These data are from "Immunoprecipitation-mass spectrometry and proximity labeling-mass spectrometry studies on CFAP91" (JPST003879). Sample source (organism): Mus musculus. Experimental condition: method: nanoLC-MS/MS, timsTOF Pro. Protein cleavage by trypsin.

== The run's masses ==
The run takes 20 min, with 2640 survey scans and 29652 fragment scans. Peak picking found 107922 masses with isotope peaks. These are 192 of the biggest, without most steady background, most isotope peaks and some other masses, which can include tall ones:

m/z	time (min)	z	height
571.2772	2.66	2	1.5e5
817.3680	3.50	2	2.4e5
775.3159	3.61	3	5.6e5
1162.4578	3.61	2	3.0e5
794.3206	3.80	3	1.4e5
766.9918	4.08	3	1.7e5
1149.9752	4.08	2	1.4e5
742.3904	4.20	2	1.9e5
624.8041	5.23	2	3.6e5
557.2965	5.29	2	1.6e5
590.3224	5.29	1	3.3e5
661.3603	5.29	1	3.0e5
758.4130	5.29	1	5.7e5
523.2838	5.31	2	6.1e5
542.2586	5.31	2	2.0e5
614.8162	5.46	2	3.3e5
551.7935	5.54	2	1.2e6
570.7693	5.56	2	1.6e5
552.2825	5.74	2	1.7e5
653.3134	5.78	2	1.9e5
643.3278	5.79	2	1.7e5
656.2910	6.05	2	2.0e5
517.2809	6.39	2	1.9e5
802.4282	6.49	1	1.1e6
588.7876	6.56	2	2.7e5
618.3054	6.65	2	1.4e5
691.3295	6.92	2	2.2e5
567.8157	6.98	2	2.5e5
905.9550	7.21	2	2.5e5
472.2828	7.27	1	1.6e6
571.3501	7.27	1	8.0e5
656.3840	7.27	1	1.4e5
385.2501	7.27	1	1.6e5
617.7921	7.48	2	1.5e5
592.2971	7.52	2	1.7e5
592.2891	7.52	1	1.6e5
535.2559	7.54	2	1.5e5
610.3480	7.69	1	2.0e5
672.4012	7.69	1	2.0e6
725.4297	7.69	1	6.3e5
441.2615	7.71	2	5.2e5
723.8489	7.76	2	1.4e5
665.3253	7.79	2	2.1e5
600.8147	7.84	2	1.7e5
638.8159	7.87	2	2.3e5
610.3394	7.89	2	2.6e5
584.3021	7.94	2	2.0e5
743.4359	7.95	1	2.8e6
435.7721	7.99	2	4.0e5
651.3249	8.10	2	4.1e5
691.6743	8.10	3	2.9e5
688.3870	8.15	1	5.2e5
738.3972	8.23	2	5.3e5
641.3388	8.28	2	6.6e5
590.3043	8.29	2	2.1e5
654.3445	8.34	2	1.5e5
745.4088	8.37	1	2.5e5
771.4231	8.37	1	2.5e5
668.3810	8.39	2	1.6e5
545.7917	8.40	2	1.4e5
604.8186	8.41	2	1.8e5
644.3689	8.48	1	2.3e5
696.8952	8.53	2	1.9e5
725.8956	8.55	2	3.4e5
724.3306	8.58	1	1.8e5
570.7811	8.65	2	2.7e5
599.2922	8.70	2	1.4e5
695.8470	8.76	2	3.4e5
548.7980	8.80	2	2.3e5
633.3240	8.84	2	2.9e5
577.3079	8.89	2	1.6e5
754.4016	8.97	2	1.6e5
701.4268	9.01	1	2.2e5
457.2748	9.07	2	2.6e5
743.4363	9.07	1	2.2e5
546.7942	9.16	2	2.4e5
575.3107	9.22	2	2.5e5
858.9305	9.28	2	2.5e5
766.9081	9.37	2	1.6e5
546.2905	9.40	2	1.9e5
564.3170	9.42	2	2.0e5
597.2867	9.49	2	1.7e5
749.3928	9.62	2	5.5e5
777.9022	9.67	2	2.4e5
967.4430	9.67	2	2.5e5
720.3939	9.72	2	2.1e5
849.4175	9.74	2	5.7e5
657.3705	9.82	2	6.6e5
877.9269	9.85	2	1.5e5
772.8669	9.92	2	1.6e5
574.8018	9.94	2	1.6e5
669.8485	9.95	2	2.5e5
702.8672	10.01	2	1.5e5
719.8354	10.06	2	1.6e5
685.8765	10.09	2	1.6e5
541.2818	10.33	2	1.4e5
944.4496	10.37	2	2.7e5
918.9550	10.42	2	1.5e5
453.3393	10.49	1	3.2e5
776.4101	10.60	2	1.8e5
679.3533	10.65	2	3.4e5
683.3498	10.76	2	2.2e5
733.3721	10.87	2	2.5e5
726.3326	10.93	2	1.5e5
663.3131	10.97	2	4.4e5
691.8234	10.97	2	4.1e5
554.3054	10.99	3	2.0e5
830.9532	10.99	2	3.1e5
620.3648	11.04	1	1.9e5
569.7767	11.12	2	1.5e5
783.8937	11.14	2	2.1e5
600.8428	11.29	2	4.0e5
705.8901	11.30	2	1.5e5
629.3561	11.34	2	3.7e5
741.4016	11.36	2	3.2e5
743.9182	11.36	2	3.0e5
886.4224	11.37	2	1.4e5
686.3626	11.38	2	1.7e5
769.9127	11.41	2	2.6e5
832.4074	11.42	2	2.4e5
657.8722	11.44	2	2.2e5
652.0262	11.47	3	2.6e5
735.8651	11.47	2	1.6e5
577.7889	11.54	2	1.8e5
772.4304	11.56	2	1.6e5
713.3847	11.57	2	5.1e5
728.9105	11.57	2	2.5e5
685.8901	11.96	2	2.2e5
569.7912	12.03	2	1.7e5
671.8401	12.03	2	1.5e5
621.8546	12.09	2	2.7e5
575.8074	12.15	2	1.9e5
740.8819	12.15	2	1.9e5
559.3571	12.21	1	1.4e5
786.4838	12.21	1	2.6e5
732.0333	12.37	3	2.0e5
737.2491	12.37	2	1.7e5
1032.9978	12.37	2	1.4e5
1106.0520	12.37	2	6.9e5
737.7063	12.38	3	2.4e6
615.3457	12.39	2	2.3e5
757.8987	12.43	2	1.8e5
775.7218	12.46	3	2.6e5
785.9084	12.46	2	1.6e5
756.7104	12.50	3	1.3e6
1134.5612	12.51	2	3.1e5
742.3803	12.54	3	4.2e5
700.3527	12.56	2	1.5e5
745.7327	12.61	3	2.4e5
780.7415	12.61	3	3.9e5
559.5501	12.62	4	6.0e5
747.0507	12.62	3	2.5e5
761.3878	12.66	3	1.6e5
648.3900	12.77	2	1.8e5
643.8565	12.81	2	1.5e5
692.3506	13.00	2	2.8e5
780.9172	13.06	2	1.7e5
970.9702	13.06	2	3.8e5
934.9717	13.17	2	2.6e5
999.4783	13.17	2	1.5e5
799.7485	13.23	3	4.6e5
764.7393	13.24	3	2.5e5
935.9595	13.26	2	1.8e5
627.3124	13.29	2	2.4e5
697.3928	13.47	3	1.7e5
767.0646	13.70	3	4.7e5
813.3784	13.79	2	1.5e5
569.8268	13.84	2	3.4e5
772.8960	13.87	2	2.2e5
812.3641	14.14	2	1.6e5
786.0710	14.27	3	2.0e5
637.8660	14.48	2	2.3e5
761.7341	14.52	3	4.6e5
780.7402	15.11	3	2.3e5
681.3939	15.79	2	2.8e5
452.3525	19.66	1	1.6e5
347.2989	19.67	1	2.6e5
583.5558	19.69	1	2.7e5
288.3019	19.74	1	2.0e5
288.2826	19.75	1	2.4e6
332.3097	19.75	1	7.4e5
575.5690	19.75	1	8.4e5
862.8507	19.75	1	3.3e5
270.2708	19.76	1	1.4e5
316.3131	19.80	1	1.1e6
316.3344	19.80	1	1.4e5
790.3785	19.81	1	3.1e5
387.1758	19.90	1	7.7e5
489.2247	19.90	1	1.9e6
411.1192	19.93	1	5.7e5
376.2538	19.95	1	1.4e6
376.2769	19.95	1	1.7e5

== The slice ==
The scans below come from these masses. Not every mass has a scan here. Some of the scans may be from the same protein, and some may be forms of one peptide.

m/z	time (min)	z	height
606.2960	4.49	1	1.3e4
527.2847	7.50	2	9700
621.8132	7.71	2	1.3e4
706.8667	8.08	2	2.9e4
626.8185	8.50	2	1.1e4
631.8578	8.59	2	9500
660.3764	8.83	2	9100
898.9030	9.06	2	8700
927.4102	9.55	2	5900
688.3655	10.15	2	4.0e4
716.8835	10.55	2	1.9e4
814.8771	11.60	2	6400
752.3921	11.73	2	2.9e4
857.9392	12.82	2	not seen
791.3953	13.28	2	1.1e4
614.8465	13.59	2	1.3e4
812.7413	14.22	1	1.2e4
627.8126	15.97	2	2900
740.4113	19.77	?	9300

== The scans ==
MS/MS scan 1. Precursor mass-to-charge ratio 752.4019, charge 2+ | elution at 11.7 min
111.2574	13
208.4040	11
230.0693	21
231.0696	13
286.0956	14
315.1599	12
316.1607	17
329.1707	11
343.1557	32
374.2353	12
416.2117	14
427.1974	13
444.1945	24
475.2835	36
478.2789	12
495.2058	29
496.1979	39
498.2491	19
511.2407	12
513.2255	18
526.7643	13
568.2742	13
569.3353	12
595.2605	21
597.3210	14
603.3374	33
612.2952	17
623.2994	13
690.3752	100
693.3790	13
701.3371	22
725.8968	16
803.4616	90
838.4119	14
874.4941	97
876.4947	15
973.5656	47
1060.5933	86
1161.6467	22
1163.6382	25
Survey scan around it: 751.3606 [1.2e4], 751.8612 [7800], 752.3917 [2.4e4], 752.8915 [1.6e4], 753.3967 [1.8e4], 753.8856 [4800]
Possible sequences:
#1 DNLTSVALSQTLNK | 99%
From: WD repeat-containing protein 19 (Wdr19, Q3UGF1)
Fragment assignments:
y3	374.2353
y4	475.2835
y5	603.3374
y6	690.3752
y7	803.4616
y8	874.4941
y9	973.5656
y10	1060.5933
y11	1161.6467
b3	343.1557
b7	701.3371
y9-H2O++	478.2789
b5-H2O	513.2255
b6-H2O	612.2952
a3	315.1599
int NLTS	416.2117

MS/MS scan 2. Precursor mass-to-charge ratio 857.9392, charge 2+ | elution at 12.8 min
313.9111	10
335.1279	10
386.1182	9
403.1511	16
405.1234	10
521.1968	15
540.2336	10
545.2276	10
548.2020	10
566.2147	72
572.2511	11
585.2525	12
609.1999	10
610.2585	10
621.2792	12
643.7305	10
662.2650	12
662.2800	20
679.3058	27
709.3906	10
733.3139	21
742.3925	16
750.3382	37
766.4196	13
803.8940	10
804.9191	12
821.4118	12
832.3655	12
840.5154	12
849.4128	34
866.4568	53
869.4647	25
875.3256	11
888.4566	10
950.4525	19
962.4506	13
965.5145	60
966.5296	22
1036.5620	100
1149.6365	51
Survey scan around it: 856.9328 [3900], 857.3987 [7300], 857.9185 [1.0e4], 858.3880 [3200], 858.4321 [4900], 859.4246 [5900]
Possible sequences:
#1 (cam)-SSGNYLAVTGADYIVK | 35%
From: WD repeat-containing protein 19 (Wdr19, Q3UGF1), if the peptide is right
Fragment assignments:
y8	866.4568
y9	965.5145
y10	1036.5620
y11	1149.6365
y14++	742.3925
b4	403.1511
b5	566.2147
b6	679.3058
b7	750.3382
b8	849.4128
b9	950.4525
b5-H2O	548.2020
b6-NH3	662.2800
b7-NH3	733.3139
b8-NH3	832.3655
a8	821.4118

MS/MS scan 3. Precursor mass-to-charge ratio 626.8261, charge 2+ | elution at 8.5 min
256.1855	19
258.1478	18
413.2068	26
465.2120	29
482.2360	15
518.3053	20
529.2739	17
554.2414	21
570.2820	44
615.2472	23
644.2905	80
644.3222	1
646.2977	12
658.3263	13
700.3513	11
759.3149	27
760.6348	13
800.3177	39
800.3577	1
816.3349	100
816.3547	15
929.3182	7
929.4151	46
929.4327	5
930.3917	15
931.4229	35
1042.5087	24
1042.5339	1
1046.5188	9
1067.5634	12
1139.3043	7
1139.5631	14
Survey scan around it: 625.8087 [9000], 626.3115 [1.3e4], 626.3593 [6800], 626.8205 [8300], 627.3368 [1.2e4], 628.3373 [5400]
Possible sequences:
#1 LPILGDAC(cam)HTR | 99%
From: WD repeat-containing protein 19 (Wdr19, Q3UGF1)
Fragment assignments:
y5	644.2905
y6	759.3149
y7	816.3349
y8	929.4327
y8++	465.2120
y9	1042.5087
y10	1139.5631
y10++	570.2820

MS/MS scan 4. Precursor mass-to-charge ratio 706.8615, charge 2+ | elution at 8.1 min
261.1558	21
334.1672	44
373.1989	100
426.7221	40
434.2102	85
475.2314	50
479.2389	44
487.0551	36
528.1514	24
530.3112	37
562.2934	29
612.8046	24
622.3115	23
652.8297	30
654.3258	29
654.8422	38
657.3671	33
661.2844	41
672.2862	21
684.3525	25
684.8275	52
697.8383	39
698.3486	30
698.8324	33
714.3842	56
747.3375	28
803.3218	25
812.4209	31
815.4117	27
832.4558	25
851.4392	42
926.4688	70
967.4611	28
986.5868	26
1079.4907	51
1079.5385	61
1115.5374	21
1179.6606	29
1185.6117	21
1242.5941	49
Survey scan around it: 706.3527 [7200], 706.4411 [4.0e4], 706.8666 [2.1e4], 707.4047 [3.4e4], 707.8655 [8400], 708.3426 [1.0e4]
Possible sequences:
#1 (cam)-IYLDHLNNPEK | 80%
From: WD repeat-containing protein 19 (Wdr19, Q3UGF1), if the peptide is right
Fragment assignments:
y6	714.3842
y7	851.4392
y9	1079.5385
y10	1242.5941
b4	562.2934
b6	812.4209
b7	926.4688
y8-NH3++	475.2314
y10-H2O++	612.8046
parent-NH3++	698.3486

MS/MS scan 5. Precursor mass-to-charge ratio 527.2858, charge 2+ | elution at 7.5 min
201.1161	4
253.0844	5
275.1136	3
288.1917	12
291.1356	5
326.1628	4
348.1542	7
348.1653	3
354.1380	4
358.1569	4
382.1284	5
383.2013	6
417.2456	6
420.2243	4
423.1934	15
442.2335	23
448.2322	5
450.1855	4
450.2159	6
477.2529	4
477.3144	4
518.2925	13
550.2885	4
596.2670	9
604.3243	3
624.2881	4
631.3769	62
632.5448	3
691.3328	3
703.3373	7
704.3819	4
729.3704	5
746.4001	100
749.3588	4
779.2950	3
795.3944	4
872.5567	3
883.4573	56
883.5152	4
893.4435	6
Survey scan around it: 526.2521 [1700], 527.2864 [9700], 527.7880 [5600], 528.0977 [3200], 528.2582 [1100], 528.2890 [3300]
Possible sequences:
#1 (cam)-IHDLTELR | 90%
From: WD repeat-containing protein 19 (Wdr19, Q3UGF1)
Fragment assignments:
y3	417.2456
y4	518.2925
y5	631.3769
y6	746.4001
y7	883.4573
y7++	442.2335
b3	423.1934
y6-NH3	729.3704

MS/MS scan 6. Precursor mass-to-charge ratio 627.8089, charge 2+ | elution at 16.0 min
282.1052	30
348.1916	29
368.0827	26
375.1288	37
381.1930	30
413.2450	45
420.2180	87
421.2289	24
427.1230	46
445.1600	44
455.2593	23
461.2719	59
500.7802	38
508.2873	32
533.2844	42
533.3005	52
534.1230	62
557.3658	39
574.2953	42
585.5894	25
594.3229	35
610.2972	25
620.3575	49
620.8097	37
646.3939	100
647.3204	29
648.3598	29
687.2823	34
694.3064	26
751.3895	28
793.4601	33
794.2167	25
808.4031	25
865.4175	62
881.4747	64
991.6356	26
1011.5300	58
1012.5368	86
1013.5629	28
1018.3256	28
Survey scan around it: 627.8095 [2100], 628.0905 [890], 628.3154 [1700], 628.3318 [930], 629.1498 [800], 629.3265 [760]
Possible sequences:
#1 DQMSFLLWSK | 99%
From: WD repeat-containing protein 19 (Wdr19, Q3UGF1)
Fragment assignments:
y3	420.2180
y4	533.3005
y5	646.3939
y6	793.4601
y8	1011.5300
b3	375.1288
int SFL	348.1916
int SFLL	461.2719

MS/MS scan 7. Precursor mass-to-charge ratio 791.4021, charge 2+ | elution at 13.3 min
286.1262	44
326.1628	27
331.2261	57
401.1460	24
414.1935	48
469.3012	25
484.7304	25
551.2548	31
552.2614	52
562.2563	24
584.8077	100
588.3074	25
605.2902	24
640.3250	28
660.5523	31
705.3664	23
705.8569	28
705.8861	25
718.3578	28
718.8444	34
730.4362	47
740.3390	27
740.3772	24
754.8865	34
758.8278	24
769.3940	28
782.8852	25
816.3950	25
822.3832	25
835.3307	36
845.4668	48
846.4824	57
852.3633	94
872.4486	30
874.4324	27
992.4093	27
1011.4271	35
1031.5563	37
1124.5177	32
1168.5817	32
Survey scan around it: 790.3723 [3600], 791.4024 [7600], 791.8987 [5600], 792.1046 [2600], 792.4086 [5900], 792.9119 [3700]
Possible sequences:
#1 (cam)-DLQHWDSALQLAK | 70%
#2 D(cam)LQHWDSALQLAK | 20%
Same sequence; the site is what is uncertain.
From: WD repeat-containing protein 19 (Wdr19, Q3UGF1)
Fragment assignments, taking the likeliest candidate:
y3	331.2261
y7	730.4362
y8	845.4668
y9	1031.5563
y10	1168.5817
y10++	584.8077
y12++	705.3664
b3	414.1935
b4	551.2548
b6	852.3633
b9++	562.2563
b12++	718.3578
y11-NH3++	640.3250
b6-NH3	835.3307
b8-H2O	992.4093
parent-NH3++	782.8852

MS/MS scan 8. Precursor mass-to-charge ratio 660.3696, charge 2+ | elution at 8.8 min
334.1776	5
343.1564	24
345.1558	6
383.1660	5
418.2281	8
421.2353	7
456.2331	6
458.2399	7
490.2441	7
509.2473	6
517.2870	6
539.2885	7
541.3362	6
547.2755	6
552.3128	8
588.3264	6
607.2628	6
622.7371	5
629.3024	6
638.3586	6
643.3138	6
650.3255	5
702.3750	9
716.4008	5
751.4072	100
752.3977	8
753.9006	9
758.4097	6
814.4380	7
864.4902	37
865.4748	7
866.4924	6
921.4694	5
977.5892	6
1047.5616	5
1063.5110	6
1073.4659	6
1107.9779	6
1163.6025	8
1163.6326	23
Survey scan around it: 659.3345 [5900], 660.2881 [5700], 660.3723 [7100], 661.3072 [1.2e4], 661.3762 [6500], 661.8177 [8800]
Possible sequences:
#1 (cam)-VGELLPHVSSPK | 35%
From: WD repeat-containing protein 19 (Wdr19, Q3UGF1), if the peptide is right
Fragment assignments:
y4	418.2281
y7	751.4072
y8	864.4902
y11	1163.6326
b3	343.1564

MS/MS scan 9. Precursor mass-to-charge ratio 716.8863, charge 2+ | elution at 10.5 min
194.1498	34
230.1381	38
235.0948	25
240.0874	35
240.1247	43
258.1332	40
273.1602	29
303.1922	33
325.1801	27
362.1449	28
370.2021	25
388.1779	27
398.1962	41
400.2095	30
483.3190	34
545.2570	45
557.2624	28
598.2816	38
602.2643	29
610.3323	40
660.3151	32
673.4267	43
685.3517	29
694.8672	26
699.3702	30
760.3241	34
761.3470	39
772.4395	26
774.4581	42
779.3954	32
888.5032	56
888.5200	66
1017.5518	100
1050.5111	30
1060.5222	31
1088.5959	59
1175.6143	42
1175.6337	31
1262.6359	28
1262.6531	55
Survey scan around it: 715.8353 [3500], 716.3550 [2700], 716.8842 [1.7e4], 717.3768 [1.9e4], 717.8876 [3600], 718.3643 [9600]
Possible sequences:
#1 (cam)-ISSAENTISAVVGK | 90%
From: WD repeat-containing protein 19 (Wdr19, Q3UGF1)
Fragment assignments:
y7	673.4267
y8	774.4581
y9	888.5200
y10	1017.5518
y11	1088.5959
y12	1175.6337
y13	1262.6531
b5	545.2570
b4-H2O	398.1962

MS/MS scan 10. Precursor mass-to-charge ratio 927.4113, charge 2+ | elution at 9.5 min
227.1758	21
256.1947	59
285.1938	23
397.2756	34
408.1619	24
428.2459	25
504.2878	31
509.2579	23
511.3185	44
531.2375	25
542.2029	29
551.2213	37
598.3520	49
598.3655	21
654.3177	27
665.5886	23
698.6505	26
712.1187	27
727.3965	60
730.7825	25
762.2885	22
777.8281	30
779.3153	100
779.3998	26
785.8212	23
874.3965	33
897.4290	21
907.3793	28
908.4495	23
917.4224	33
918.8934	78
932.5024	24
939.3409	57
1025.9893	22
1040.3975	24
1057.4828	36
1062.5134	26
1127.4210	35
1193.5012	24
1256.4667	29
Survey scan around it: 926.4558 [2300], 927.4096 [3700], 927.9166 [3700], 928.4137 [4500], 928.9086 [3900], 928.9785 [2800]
Possible sequences:
#1 (cam)-ILLNSESTC(cam)PMC(cam)SER | 75%
From: WD repeat-containing protein 19 (Wdr19, Q3UGF1), if the peptide is right
Fragment assignments:
y4	551.2213
y6	779.3153
y7	939.3409
y8	1040.3975
y9	1127.4210
y10	1256.4667
y13++	785.8212
b3	397.2756
b4	511.3185
b5	598.3520
b6	727.3965
y6-NH3	762.2885
b9-H2O	1057.4828
parent-NH3++	918.8934
int LL	227.1758
int LLNS	428.2459

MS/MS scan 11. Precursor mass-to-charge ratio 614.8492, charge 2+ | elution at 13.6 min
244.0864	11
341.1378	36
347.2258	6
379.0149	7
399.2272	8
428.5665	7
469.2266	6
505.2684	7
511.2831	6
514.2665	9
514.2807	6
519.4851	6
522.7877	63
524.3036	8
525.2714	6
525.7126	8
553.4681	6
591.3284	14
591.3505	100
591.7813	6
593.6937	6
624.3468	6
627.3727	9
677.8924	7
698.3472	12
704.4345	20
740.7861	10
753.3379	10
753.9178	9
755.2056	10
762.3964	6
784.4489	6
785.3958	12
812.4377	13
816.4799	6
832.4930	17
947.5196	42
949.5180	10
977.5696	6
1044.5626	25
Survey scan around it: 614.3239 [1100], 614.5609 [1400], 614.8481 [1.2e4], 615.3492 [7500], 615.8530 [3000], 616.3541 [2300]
Possible sequences:
#1 LAPDQIPFISK | 99%
From: WD repeat-containing protein 19 (Wdr19, Q3UGF1)
Fragment assignments:
y3	347.2258
y5	591.3505
y6	704.4345
y7	832.4930
y8	947.5196
y9	1044.5626
y9++	522.7877
b5	525.2714
y9-NH3++	514.2807
int PDQIPF	698.3472

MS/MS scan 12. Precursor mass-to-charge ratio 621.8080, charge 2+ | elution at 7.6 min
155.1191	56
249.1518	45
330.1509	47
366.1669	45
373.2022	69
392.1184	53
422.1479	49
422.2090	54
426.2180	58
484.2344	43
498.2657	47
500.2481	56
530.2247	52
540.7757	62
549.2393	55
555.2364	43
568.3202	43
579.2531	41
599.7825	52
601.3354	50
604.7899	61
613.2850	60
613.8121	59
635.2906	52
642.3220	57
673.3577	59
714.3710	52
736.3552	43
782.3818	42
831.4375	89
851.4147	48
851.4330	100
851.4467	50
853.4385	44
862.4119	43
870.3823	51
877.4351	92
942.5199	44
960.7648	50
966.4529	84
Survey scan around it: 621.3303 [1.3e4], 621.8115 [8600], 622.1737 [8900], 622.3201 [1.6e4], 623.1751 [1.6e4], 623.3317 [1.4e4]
Possible sequences:
#1 YLDHLNNPEK | 99%
From: WD repeat-containing protein 19 (Wdr19, Q3UGF1)
Fragment assignments:
y3	373.2022
y6	714.3710
y7	851.4330
y7++	426.2180
y8	966.4529
b5	642.3220
b8++	484.2344
parent-NH3++	613.2850

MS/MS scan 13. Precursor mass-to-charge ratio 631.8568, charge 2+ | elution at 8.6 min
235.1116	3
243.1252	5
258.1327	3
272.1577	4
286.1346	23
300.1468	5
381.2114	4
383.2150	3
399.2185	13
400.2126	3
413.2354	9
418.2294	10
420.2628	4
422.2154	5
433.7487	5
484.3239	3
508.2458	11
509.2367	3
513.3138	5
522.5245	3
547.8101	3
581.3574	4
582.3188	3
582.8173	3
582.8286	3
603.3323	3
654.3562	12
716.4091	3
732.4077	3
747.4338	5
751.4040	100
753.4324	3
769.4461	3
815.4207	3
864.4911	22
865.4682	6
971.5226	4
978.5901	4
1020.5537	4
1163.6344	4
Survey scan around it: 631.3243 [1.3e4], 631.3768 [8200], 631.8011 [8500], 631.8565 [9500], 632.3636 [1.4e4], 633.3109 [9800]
Possible sequences:
#1 VGELLPHVSSPK | 99%
From: WD repeat-containing protein 19 (Wdr19, Q3UGF1)
Fragment assignments:
y4	418.2294
y6	654.3562
y7	751.4040
y8	864.4911
y11	1163.6344
y11++	582.3188
b3	286.1346
b4	399.2185
y4-H2O	400.2126
b4-H2O	381.2114
int GELL	413.2354
int PHVSS	508.2458
y11++ iso1	582.8173

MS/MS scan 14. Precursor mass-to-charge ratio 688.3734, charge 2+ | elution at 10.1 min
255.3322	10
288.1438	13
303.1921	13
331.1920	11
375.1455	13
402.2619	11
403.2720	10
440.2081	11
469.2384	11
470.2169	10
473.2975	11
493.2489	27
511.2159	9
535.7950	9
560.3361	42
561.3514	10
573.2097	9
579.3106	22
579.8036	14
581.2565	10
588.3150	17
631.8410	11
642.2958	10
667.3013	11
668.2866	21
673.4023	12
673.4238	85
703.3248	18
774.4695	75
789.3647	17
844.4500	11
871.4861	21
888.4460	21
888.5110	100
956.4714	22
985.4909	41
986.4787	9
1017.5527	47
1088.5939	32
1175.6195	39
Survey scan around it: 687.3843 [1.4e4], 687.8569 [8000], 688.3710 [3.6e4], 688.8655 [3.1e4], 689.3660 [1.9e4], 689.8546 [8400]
Compared with scan 9, the neutral mass is about 57.03 Da lighter. Recurring here: scan 9's y7, y8, y9, y10, y11 and y12.
Possible sequences:
#1 ISSAENTISAVVGK | 99%
From: WD repeat-containing protein 19 (Wdr19, Q3UGF1)
Fragment assignments:
y6	560.3361
y7	673.4238
y8	774.4695
y9	888.5110
y10	1017.5527
y11	1088.5939
y12	1175.6195
y12++	588.3150
b7	703.3248
y9-NH3	871.4861
y11-H2O++	535.7950
y12-H2O++	579.3106
y12-NH3++	579.8036
b5-H2O	470.2169
b10-H2O	956.4714

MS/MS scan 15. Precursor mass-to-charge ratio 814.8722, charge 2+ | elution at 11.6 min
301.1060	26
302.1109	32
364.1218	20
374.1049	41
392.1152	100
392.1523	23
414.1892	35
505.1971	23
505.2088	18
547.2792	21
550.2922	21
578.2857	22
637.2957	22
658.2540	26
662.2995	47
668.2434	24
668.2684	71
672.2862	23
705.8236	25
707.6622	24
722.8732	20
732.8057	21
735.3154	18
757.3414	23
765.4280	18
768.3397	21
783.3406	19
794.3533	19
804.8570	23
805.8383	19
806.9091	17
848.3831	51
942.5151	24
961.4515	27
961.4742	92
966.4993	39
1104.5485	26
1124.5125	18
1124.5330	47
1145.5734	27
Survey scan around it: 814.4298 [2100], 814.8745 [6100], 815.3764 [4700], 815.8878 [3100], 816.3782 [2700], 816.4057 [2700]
Possible sequences:
#1 (cam)-SSC(cam)IYLWDANTNK | 40%
From: WD repeat-containing protein 19 (Wdr19, Q3UGF1), if the peptide is right
Fragment assignments:
y5	547.2792
y6	662.2995
y7	848.3831
y8	961.4742
y9	1124.5330
b4	505.2088
b5	668.2684
a3	364.1218

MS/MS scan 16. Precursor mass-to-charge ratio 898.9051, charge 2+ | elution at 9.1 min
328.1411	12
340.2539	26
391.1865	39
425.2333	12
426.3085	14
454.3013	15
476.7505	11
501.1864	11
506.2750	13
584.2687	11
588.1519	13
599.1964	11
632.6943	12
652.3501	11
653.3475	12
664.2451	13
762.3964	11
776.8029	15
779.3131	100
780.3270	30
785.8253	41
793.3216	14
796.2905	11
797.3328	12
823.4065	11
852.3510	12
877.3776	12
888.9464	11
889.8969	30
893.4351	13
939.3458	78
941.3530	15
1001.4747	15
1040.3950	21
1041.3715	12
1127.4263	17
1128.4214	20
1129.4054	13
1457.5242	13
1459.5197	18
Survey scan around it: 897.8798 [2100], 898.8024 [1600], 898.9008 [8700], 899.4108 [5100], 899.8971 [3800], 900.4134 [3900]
Possible sequences:
#1 ILLNSESTC(cam)PMC(cam)SER | 99%
From: WD repeat-containing protein 19 (Wdr19, Q3UGF1)
Fragment assignments:
y3	391.1865
y6	779.3131
y7	939.3458
y8	1040.3950
y9	1127.4263
y12	1457.5242
y13++	785.8253
b3	340.2539
b4	454.3013
y5-H2O	664.2451
y13-H2O++	776.8029
b6-NH3	653.3475
b9-NH3	1001.4747
a4	426.3085
parent-H2O++	889.8969
y9 iso1	1128.4214

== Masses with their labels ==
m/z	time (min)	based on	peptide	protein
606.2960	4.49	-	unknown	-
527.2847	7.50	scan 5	(cam)-IHDLTELR	Wdr19
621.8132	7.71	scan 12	YLDHLNNPEK	Wdr19
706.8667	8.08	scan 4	(cam)-IYLDHLNNPEK (uncertain)	Wdr19, if the peptide is right
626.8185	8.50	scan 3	LPILGDAC(cam)HTR	Wdr19
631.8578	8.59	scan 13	VGELLPHVSSPK	Wdr19
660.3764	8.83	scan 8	(cam)-VGELLPHVSSPK (only a guess)	Wdr19, if the peptide is right
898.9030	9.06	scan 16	ILLNSESTC(cam)PMC(cam)SER	Wdr19
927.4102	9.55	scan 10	(cam)-ILLNSESTC(cam)PMC(cam)SER (uncertain)	Wdr19, if the peptide is right
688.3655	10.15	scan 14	ISSAENTISAVVGK	Wdr19
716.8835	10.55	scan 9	(cam)-ISSAENTISAVVGK	Wdr19
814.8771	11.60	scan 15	(cam)-SSC(cam)IYLWDANTNK (only a guess)	Wdr19, if the peptide is right
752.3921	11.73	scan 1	DNLTSVALSQTLNK	Wdr19
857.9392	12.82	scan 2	(cam)-SSGNYLAVTGADYIVK (only a guess)	Wdr19, if the peptide is right
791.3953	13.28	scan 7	(cam)-DLQHWDSALQLAK (site uncertain)	Wdr19
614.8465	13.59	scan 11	LAPDQIPFISK	Wdr19
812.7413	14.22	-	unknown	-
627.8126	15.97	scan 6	DQMSFLLWSK	Wdr19
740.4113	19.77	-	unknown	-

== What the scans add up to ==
- Scans 1, 3, 5, 6, 7, 9, 11, 12, 13, 14 and 16: 10 peptides of WD repeat-containing protein 19 (Wdr19, Q3UGF1). These scans cover residues 98-107, 195-208, 276-289, 300-307, 350-360, 755-767, 769-779, 885-896, 931-940 and 1306-1320 of its 1341 residues. Scans 2, 4, 8, 10 and 15 may belong here too.